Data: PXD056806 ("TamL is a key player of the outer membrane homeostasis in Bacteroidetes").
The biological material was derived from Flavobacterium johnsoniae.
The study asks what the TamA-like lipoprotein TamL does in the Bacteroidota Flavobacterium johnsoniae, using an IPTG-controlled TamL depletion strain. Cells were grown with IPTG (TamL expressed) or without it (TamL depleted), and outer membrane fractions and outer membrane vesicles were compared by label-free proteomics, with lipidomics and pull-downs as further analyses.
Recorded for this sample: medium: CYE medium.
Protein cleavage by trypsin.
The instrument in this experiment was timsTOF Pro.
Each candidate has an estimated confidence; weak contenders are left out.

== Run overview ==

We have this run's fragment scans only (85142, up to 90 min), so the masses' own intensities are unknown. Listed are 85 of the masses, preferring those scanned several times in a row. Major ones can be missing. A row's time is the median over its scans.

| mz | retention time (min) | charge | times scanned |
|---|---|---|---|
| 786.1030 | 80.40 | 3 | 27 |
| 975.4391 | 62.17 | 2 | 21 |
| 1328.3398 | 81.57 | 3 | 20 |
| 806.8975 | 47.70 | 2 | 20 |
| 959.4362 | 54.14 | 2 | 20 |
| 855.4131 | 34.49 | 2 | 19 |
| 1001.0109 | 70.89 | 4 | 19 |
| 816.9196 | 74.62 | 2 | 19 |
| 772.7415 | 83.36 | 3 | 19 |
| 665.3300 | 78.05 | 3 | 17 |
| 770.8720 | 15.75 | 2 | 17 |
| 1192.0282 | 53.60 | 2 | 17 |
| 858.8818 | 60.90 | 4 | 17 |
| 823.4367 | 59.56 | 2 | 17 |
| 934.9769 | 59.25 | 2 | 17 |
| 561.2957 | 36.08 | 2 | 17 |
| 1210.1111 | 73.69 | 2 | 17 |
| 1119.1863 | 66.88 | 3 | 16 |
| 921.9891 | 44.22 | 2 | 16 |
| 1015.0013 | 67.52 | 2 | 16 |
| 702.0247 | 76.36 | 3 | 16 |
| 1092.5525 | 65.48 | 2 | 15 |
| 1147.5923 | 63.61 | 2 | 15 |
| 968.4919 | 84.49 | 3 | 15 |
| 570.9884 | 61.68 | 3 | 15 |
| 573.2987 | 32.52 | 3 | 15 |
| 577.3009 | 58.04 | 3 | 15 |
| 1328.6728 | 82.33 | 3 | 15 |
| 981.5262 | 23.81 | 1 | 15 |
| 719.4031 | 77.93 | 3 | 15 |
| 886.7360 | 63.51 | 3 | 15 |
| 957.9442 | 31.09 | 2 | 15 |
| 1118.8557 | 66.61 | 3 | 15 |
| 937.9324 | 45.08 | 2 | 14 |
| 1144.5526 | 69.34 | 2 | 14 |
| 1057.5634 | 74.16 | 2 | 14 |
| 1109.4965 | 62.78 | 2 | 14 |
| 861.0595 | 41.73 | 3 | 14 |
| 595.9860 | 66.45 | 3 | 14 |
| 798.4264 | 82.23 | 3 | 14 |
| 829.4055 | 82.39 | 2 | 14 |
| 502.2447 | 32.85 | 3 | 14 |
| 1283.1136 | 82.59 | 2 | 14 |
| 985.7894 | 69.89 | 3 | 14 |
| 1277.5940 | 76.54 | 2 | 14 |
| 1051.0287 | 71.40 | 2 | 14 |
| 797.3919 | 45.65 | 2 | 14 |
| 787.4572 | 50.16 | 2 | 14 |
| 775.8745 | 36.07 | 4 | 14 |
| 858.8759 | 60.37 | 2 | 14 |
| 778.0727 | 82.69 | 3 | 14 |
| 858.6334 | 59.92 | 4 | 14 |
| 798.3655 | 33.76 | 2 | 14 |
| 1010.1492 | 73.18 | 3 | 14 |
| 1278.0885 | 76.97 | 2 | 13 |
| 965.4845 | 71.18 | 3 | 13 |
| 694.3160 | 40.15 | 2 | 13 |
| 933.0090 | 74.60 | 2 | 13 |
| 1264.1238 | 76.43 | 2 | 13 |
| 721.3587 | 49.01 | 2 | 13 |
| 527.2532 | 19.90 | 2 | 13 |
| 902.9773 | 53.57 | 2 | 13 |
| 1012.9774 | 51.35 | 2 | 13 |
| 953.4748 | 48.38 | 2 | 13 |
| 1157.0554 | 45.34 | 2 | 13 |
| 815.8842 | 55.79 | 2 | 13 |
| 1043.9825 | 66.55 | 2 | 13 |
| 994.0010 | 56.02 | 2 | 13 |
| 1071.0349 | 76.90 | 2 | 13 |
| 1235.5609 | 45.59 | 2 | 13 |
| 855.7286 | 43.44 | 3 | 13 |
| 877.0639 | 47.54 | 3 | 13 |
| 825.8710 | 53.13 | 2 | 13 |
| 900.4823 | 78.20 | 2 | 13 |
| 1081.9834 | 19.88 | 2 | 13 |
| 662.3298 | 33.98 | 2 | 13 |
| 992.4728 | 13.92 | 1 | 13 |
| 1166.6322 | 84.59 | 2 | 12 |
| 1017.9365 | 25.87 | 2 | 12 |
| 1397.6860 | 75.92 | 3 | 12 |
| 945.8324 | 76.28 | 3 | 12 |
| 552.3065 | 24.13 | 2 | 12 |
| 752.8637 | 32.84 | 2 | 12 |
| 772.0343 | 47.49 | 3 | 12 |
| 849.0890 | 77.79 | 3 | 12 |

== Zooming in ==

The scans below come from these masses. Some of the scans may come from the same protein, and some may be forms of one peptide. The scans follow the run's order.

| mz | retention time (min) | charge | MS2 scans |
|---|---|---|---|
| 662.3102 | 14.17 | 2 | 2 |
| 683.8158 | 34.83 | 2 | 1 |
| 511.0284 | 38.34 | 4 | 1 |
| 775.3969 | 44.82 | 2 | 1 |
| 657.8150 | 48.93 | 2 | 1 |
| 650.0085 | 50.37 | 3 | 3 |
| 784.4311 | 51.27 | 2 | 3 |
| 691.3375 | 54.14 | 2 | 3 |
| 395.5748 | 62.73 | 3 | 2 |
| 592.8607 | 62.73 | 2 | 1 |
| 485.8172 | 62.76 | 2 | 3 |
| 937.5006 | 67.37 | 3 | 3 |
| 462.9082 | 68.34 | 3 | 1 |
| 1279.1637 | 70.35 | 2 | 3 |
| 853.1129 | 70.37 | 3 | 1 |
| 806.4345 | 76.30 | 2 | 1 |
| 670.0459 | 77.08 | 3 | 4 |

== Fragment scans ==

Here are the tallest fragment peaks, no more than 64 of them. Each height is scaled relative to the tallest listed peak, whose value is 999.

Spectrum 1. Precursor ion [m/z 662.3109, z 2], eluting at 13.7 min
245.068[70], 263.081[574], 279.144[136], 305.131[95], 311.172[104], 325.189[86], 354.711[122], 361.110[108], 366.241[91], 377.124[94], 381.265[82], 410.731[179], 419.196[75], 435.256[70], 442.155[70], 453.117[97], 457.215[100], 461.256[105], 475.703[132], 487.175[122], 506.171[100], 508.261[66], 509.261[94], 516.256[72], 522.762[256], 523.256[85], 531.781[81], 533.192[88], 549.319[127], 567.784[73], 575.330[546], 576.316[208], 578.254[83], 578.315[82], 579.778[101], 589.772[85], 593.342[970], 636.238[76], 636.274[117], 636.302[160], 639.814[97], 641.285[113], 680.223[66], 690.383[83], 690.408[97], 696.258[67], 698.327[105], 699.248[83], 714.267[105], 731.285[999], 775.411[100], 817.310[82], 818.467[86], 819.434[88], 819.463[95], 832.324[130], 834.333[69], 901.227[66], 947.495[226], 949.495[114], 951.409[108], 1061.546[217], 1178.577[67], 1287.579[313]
Candidates, best first:
1. LLHQTPQENDE: very strong, 99%
Ions assigned: 377.124 is y3 | 487.175 is int(QEND) | 506.171 is y4 | 522.762 is b9-NH3++ | 575.330 is b5-H2O | 576.316 is b5-NH3 | 579.778 is b10-H2O++ | 593.342 is b5 | 690.383 is b6 | 714.267 is y6-NH3 | 731.285 is y6 | 818.467 is b7 | 832.324 is y7 | 947.495 is b8 | 1061.546 is b9

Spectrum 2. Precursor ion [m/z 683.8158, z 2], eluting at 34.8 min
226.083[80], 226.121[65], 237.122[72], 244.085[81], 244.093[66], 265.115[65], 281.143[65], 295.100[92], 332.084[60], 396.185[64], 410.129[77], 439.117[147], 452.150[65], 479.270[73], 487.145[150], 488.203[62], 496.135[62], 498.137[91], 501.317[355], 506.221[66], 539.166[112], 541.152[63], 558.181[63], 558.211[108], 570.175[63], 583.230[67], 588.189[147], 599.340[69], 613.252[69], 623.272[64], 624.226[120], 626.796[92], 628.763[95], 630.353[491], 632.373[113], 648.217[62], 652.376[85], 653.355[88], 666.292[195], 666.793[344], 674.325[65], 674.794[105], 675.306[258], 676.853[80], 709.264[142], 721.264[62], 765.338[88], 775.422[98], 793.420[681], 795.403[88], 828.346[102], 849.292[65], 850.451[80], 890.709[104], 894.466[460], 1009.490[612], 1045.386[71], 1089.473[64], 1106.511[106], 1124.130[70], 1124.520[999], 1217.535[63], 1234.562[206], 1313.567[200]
Candidates, best first:
1. NQDDTYENVIR: very strong, 99%
Ions assigned: 226.083 is b2-NH3 | 244.093 is int(QD) | 501.317 is y4 | 506.221 is int(YENV) | 626.796 is y10++ | 630.353 is y5 | 675.306 is precursor-NH3++ | 775.422 is y6-H2O | 793.420 is y6 | 849.292 is b7-NH3 | 894.466 is y7 | 1009.490 is y8 | 1106.511 is y9-H2O | 1124.520 is y9 | 1234.562 is y10-H2O

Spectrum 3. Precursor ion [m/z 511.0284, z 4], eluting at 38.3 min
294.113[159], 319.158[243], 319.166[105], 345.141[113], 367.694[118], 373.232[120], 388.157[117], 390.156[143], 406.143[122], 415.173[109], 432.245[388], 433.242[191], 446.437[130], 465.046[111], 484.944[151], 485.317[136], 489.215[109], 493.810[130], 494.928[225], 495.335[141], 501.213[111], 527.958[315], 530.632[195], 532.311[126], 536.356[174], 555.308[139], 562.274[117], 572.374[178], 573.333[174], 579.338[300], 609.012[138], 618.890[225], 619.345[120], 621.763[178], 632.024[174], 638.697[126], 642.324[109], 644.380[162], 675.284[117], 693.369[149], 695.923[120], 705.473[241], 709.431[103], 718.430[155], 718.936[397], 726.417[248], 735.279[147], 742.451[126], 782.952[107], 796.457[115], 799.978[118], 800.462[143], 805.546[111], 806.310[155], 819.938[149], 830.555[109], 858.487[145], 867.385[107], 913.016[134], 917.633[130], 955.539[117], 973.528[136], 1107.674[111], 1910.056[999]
Candidates, best first:
1. MSSHYEAPIRKPLVIGDK: strong, 90%
Ions assigned: 319.158 is y3 | 432.245 is y4 | 501.213 is int(HYEA) | 579.338 is y15+++ | 642.324 is b11-NH3++ | 709.431 is y13-H2O++ | 718.430 is y13++ | 735.279 is b6 | 799.978 is y14++ | 806.310 is b7 | 955.539 is y17++ | 1910.056 is y17

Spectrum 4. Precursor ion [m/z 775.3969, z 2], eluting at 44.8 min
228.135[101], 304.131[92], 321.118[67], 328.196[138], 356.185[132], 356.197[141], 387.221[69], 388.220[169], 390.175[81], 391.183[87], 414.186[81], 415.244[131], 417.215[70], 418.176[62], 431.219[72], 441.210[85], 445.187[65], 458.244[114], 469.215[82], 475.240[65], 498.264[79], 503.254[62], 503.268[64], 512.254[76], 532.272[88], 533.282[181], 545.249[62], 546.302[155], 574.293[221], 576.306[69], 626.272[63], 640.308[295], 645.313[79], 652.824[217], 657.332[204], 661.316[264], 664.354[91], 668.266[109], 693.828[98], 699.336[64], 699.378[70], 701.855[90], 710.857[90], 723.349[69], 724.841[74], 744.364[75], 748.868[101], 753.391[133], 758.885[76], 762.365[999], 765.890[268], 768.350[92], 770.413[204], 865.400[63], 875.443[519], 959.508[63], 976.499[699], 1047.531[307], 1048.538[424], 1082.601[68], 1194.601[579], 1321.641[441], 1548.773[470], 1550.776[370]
Candidates, best first:
1. LNQFATITEGSGPSK: very strong, 99%
Ions assigned: 228.135 is b2 | 328.196 is a3 | 356.197 is b3 | 387.221 is int(ATIT) | 388.220 is y4 | 390.175 is int(NQF) | 503.268 is b4 | 532.272 is y6 | 546.302 is a5 | 574.293 is b5 | 652.824 is y13-H2O++ | 657.332 is b6-H2O | 661.316 is y7 | 744.364 is y8-H2O | 762.365 is y8 | 770.413 is b7-H2O | 875.443 is y9 | 976.499 is y10 | 1047.531 is y11 | 1194.601 is y12

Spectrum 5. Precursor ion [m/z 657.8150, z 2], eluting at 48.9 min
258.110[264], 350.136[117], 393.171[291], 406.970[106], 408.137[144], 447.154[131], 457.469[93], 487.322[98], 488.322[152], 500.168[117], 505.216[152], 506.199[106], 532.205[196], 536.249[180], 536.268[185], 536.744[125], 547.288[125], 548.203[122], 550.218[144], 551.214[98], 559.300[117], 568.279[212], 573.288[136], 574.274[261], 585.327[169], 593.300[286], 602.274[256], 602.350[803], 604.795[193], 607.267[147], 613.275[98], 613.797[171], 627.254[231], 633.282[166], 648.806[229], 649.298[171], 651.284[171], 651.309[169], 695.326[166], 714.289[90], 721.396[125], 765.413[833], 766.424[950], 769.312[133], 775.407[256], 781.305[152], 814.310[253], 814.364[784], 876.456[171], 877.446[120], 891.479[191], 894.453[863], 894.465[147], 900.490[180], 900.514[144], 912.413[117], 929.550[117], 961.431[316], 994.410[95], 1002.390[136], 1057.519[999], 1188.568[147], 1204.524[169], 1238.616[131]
Candidates, best first:
1. AGEYEYDINIK: very strong, 99%
Ions assigned: 258.110 is b3 | 350.136 is int(GEY) | 408.137 is int(EYD) | 487.322 is y4 | 532.205 is b5-H2O | 550.218 is b5 | 585.327 is y5-NH3 | 602.350 is y5 | 648.806 is precursor-H2O++ | 649.298 is precursor-NH3++ | 765.413 is y6 | 876.456 is y7-H2O | 894.453 is y7 | 1057.519 is y8

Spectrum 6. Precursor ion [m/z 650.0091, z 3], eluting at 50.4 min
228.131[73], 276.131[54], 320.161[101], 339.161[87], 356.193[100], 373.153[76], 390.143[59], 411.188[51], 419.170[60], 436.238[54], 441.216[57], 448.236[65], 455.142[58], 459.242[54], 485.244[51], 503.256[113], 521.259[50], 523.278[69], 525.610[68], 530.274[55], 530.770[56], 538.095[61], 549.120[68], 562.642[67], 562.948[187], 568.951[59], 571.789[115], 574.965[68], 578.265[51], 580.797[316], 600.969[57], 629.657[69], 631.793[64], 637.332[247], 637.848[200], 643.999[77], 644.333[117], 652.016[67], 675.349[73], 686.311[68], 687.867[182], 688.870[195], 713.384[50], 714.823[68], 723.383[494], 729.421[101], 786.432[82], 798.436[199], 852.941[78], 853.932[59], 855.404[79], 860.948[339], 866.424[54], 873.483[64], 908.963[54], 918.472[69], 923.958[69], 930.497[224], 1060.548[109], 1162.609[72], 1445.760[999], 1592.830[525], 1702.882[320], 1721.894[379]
Against scan 4, this peptide measures about 398.23 Da heavier. Shared peaks include scan 4's b2, b3 and b4. Shifted by that mass: that scan's y4 to 786.432 (y7 here), y6 to 930.497 (y9 here), y11 to 1445.760 (y14 here), y12 to 1592.830 (y15 here).
Candidates, best first:
1. LNQFATITEGSGPSKLER: very strong, 99%
Ions assigned: 228.131 is b2 | 320.161 is int(FAT) | 339.161 is b3-NH3 | 356.193 is b3 | 485.244 is b4-H2O | 503.256 is b4 | 530.274 is y10++ | 571.789 is y11-H2O++ | 580.797 is y11++ | 637.332 is y12++ | 643.999 is precursor-H2O+++ | 644.333 is precursor-NH3+++ | 675.349 is b6 | 687.867 is y13++ | 723.383 is y14++ | 729.421 is y6 | 786.432 is y7 | 860.948 is y16++ | 873.483 is y8 | 908.963 is y17-H2O++ | 930.497 is y9 | 1445.760 is y14 | 1592.830 is y15 | 1702.882 is y16-H2O

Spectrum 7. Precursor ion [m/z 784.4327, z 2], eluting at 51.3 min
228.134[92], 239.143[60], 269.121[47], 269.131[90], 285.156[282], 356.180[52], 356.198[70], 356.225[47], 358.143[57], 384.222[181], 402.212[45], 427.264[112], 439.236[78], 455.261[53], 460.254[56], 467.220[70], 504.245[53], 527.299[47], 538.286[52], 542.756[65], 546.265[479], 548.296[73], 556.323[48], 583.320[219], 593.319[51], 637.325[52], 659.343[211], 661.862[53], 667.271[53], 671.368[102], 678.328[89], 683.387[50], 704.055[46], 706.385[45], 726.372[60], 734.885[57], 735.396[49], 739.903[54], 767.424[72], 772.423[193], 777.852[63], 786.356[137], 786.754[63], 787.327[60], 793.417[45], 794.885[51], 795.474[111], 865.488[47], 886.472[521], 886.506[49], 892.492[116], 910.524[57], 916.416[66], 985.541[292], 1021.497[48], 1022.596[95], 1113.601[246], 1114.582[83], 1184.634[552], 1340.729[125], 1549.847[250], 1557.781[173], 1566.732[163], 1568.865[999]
Candidates, best first:
1. VQGVAQVNIIGGQER: very strong, 99%
Ions assigned: 228.134 is b2 | 285.156 is b3 | 384.222 is b4 | 427.264 is a5 | 455.261 is b5 | 546.265 is y5 | 548.296 is y10-H2O++ | 583.320 is b6 | 659.343 is y6 | 661.862 is y13-H2O++ | 726.372 is y14-NH3++ | 734.885 is y14++ | 772.423 is y7 | 886.472 is y8 | 892.492 is b9-NH3 | 985.541 is y9 | 1022.596 is b10 | 1113.601 is y10 | 1184.634 is y11 | 1340.729 is y13

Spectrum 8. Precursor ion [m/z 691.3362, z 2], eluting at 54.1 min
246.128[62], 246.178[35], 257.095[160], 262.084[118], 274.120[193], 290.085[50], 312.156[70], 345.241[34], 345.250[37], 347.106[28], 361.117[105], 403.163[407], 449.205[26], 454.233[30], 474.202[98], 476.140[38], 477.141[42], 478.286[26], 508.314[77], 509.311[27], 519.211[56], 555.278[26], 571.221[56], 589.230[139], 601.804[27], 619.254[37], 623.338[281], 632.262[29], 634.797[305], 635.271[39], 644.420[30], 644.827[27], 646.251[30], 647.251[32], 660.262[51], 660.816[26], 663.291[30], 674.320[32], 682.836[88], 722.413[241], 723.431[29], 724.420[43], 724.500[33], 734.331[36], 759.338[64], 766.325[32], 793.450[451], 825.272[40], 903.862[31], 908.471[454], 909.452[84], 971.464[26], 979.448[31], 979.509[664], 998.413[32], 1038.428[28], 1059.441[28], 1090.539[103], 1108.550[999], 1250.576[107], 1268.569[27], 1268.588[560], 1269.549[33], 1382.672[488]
Candidates, best first:
1. LC[+57.0215]EADAVDYVVK: very strong, 99%
Ions assigned: 246.128 is a2 | 246.178 is y2 | 274.120 is b2 | 345.250 is y3 | 361.117 is int(C[+57.0215]EA) | 403.163 is b3 | 449.205 is int(AVDY) | 474.202 is b4 | 508.314 is y4 | 571.221 is b5-H2O | 589.230 is b5 | 623.338 is y5 | 634.797 is y11++ | 660.262 is b6 | 682.836 is precursor-NH3++ | 722.413 is y6 | 759.338 is b7 | 793.450 is y7 | 908.471 is y8 | 979.509 is y9 | 1090.539 is y10-H2O | 1108.550 is y10 | 1250.576 is y11-H2O | 1268.588 is y11

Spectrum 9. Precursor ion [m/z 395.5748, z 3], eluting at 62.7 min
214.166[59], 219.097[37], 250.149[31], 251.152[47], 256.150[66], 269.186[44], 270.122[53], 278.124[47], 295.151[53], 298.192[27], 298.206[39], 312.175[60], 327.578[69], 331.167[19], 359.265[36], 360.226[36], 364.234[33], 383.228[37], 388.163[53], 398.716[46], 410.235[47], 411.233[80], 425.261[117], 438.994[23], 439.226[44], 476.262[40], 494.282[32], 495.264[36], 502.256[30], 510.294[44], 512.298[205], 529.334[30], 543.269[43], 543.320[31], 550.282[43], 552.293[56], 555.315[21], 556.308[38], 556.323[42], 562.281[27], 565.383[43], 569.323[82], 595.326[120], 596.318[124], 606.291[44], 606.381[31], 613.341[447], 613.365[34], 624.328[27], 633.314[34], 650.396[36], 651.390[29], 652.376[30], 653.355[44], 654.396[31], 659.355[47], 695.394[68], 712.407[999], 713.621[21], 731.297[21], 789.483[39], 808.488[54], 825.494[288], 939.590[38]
Candidates, best first:
1. FVIIVTSLHR: very strong, 99%
Ions assigned: 251.152 is int(LH) | 295.151 is y2-NH3 | 312.175 is y2 | 360.226 is b3 | 425.261 is y3 | 439.226 is int(TSLH) | 494.282 is y4-H2O | 495.264 is y4-NH3 | 512.298 is y4 | 595.326 is y5-H2O | 596.318 is y5-NH3 | 613.341 is y5 | 712.407 is y6 | 825.494 is y7

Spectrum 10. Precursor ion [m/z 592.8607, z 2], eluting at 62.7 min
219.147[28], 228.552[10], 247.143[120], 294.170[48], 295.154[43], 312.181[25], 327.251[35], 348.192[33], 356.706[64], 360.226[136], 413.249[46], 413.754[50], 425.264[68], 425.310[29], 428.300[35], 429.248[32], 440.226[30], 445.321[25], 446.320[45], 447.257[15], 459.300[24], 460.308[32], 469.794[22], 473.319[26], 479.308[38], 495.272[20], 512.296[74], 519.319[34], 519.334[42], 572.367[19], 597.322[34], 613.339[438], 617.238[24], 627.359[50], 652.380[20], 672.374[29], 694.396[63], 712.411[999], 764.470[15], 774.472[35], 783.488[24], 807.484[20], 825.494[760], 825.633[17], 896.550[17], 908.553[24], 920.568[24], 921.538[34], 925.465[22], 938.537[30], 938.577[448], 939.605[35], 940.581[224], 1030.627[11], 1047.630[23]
The same neutral mass as scan 9, at another charge and at about the same time. Recurring here: that scan's b3, y2, y3, y4, y5, y6 and y7.
Candidates, best first:
1. FVIIVTSLHR: very strong, 99%
Ions assigned: 219.147 is a2 | 247.143 is b2 | 294.170 is y2-H2O | 295.154 is y2-NH3 | 312.181 is y2 | 348.192 is y6-NH3++ | 356.706 is y6++ | 360.226 is b3 | 413.249 is y7++ | 425.264 is y3 | 425.310 is int(VIIV) | 445.321 is a4 | 469.794 is y8++ | 473.319 is b4 | 495.272 is y4-NH3 | 512.296 is y4 | 519.334 is y9++ | 613.339 is y5 | 694.396 is y6-H2O | 712.411 is y6 | 807.484 is y7-H2O | 825.494 is y7 | 920.568 is y8-H2O | 921.538 is y8-NH3 | 938.577 is y8

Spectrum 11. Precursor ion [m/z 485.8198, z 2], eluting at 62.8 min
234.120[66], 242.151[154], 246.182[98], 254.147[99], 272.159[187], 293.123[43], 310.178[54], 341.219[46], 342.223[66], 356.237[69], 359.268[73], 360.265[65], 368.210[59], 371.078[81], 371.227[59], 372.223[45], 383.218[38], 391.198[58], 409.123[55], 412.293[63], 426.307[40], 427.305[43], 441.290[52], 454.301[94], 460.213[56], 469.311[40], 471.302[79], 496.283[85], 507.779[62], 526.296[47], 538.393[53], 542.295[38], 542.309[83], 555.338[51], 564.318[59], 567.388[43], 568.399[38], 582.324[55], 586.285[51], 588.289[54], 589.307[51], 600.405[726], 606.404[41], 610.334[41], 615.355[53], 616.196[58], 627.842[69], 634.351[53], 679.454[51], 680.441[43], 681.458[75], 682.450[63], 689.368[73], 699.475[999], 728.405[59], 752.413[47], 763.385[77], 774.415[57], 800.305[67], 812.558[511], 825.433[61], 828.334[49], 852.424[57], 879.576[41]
Candidates, best first:
1. SAIVLQIVK: very strong, 99%
Ions assigned: 242.151 is int(LQ) | 246.182 is y2 | 254.147 is b3-H2O | 272.159 is b3 | 341.219 is int(VLQ) | 359.268 is y3 | 371.227 is b4 | 454.301 is int(IVLQ) | 469.311 is y4-H2O | 600.405 is y5 | 682.450 is y6-NH3 | 699.475 is y6 | 812.558 is y7

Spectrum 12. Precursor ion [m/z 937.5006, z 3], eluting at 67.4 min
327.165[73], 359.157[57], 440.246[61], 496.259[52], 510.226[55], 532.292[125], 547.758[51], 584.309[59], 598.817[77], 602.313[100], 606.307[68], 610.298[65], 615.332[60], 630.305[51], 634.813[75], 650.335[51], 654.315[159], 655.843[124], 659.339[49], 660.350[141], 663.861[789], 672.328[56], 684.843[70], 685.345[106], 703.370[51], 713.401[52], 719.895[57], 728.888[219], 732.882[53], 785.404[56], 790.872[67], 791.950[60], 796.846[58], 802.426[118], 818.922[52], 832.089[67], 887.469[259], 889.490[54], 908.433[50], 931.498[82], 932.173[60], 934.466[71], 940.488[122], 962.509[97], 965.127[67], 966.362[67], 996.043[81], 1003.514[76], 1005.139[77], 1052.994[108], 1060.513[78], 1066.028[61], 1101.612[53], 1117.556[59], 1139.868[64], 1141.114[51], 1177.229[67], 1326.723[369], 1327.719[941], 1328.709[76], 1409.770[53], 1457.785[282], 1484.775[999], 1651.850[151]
Candidates, best first:
1. DKTASVTVQGQNVGVPAGTIVQQWQAK: strong, 90%
Ions assigned: 327.165 is b3-H2O | 532.292 is y4 | 584.309 is b6-H2O | 602.313 is b6 | 606.307 is b12-H2O++ | 615.332 is y11++ | 655.843 is b13-H2O++ | 660.350 is y5 | 663.861 is y12++ | 684.843 is b14-NH3++ | 685.345 is b7-H2O | 703.370 is b7 | 713.401 is y13++ | 785.404 is b8-NH3 | 802.426 is b8 | 887.469 is y7 | 931.498 is precursor-H2O+++ | 962.509 is b20++ | 996.043 is y19-H2O++ | 1003.514 is b21-NH3++ | 1101.612 is y9 | 1326.723 is y12 | 1484.775 is b15

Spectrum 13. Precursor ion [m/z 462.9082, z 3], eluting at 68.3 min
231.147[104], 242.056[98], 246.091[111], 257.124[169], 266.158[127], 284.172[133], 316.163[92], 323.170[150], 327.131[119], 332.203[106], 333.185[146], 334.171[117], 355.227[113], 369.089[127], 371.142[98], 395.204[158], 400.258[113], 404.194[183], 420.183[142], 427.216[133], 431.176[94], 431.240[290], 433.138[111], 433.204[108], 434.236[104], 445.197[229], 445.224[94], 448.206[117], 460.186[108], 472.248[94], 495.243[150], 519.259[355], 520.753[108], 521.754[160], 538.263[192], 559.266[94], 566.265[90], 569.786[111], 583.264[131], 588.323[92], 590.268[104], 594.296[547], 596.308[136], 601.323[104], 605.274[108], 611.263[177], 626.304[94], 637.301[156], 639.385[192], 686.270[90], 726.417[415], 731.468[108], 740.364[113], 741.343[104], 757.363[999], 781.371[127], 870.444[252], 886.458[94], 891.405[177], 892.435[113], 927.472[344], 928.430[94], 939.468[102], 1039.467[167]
Candidates, best first:
1. FALQGIYYFHK: strong, 90%
Ions assigned: 284.172 is y2 | 332.203 is b3 | 427.216 is y6-NH3++ | 431.240 is y3 | 594.296 is y4 | 611.263 is int(YYFH) | 757.363 is y5 | 870.444 is y6 | 927.472 is y7 | 939.468 is b8-NH3

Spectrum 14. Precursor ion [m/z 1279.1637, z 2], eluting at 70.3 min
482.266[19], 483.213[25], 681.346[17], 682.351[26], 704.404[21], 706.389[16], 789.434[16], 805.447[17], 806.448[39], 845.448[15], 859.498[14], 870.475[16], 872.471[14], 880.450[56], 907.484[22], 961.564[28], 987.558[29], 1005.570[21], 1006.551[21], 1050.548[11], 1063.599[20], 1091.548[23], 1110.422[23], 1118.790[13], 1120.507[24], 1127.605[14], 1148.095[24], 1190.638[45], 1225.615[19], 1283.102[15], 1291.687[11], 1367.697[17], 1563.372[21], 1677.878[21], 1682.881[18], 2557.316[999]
Candidates, best first:
1. YVLSQITTVGQTSEGLGAAQATAYK: strong, 90%
Ions assigned: 482.266 is y4 | 681.346 is y6 | 704.404 is b6 | 805.447 is b7 | 880.450 is y9 | 987.558 is b9-H2O | 1005.570 is b9 | 1050.548 is y11 | 1091.548 is y22++ | 1148.095 is y23++ | 1190.638 is b11 | 1291.687 is b12 | 1367.697 is y14 | 1677.878 is b16 | 2557.316 is precursor

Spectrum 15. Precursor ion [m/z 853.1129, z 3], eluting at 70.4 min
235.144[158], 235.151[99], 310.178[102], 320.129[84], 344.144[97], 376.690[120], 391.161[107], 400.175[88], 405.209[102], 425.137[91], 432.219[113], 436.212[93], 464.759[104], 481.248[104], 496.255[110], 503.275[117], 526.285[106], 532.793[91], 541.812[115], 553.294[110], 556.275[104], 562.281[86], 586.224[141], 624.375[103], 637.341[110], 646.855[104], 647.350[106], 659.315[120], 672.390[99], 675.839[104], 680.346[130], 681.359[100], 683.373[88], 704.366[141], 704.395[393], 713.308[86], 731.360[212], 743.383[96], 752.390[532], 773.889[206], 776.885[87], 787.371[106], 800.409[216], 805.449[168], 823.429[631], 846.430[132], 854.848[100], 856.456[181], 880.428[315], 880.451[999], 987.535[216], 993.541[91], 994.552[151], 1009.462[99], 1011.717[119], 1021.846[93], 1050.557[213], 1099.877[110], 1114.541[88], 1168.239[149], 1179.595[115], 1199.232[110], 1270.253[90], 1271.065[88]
Same neutral mass as scan 14, in a different charge state and at about the same time. The peaks in common include scan 14's b6, b7, y6, y9 and y11.
Candidates, best first:
1. YVLSQITTVGQTSEGLGAAQATAYK: very strong, 99%
Ions assigned: 235.144 is a2 | 310.178 is y2 | 432.219 is y9-NH3++ | 553.294 is y5 | 675.839 is y14-NH3++ | 681.359 is y6 | 704.395 is b6 | 752.390 is y7 | 776.885 is y16++ | 805.449 is b7 | 823.429 is y8 | 880.451 is y9 | 987.535 is b9-H2O | 993.541 is y10 | 1050.557 is y11 | 1179.595 is y12

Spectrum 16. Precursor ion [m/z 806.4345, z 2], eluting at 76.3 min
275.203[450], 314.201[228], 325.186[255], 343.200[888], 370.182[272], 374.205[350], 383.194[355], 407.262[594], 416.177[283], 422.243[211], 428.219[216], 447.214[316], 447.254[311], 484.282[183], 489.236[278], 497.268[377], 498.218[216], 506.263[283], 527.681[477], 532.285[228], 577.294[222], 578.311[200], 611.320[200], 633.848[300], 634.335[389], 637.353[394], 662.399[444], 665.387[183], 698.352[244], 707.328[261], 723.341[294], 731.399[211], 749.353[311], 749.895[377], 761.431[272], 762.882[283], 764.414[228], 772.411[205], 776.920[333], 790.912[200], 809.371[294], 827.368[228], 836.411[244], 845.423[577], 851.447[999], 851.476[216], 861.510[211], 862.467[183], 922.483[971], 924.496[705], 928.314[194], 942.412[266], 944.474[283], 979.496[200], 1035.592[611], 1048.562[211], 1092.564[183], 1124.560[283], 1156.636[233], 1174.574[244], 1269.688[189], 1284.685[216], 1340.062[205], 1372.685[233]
Candidates, best first:
1. SGVVYAIASDEIFLK: very strong, 99%
Ions assigned: 325.186 is b4-H2O | 343.200 is b4 | 407.262 is y3 | 506.263 is b5 | 577.294 is b6 | 761.431 is b8 | 764.414 is y6 | 851.447 is y7 | 922.483 is y8 | 1035.592 is y9 | 1269.688 is y11

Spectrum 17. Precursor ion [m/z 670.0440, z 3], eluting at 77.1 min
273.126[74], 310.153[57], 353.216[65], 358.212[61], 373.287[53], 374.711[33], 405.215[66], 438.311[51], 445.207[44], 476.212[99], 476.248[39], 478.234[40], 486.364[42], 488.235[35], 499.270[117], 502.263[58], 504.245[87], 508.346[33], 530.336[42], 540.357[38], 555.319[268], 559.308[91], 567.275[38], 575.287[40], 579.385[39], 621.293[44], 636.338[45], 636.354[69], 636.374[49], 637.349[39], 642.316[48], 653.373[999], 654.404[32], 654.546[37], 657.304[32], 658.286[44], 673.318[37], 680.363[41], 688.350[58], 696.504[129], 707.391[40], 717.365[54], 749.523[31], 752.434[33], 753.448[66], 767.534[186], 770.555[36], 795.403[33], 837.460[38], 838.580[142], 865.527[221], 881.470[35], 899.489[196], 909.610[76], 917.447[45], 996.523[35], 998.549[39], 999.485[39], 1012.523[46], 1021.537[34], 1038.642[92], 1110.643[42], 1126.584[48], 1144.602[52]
Candidates, best first:
1. LILEASSANPFLVPPGNIR: strong, 90%
Ions assigned: 358.212 is int(PFL) | 555.319 is y10++ | 636.354 is y6-NH3 | 653.373 is y6 | 752.434 is y7 | 865.527 is y8 | 881.470 is b9-H2O | 899.489 is b9 | 996.523 is b10 | 1126.584 is b11-NH3

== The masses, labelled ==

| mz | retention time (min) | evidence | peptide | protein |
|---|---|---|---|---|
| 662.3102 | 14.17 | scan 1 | LLHQTPQENDE | Hypothetical lipoprotein (A5FMX5) |
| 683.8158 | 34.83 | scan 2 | NQDDTYENVIR | Hypothetical lipoprotein (A5FMX5) |
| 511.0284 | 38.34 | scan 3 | MSSHYEAPIRKPLVIGDK | Quinol:cytochrome c oxidoreductase quinone-binding subunit 1 (A0A1M6RBZ0) |
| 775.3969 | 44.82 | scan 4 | LNQFATITEGSGPSK | Acriflavin resistance protein (A5FKH7) |
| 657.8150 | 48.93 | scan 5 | AGEYEYDINIK | Acriflavin resistance protein (A5FKH7) |
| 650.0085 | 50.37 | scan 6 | LNQFATITEGSGPSKLER | Acriflavin resistance protein (A5FKH7) |
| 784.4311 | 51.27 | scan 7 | VQGVAQVNIIGGQER | Acriflavin resistance protein (A5FKH7) |
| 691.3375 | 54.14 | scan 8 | LC[+57.0215]EADAVDYVVK | Hypothetical lipoprotein (A5FNN3) |
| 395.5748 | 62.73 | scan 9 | FVIIVTSLHR | Quinol:cytochrome c oxidoreductase quinone-binding subunit 1 (A0A1M6RBZ0) |
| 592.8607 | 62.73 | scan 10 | FVIIVTSLHR | Quinol:cytochrome c oxidoreductase quinone-binding subunit 1 (A0A1M6RBZ0) |
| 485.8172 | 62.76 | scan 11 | SAIVLQIVK | Acriflavin resistance protein (A5FKH7) |
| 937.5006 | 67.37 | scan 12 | DKTASVTVQGQNVGVPAGTIVQQWQAK | Acriflavin resistance protein (A5FKH7) |
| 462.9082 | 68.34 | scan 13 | FALQGIYYFHK | Hypothetical lipoprotein (A5FMX5) |
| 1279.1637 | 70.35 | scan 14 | YVLSQITTVGQTSEGLGAAQATAYK | Acriflavin resistance protein (A5FKH7) |
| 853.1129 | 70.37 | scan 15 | YVLSQITTVGQTSEGLGAAQATAYK | Acriflavin resistance protein (A5FKH7) |
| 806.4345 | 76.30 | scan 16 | SGVVYAIASDEIFLK | Hypothetical lipoprotein (A5FMX5) |
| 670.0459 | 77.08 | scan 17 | LILEASSANPFLVPPGNIR | Hypothetical lipoprotein (A5FNN3) |

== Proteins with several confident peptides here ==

- Scans 1, 2, 13 and 16: 4 peptides of Hypothetical lipoprotein (Fjoh_0407, A5FMX5). These scans cover residues 118-128, 146-156, 174-188 and 256-266 of its 266 residues.
- Scans 3, 9 and 10: 2 peptides of Quinol:cytochrome c oxidoreductase quinone-binding subunit 1 (SAMN05444388_101279, A0A1M6RBZ0). These scans cover residues 1-18 and 388-397 of its 466 residues.
- Scans 4, 5, 6, 7, 11, 12, 14 and 15: 7 peptides of Acriflavin resistance protein (Fjoh_1268, A5FKH7). These scans cover residues 167-181, 277-285, 597-621, 754-764, 791-808 and 810-836 of its 1058 residues.
- Scans 8 and 17: 2 peptides of Hypothetical lipoprotein (Fjoh_0151, A5FNN3). These scans cover residues 232-250 and 269-280 of its 280 residues.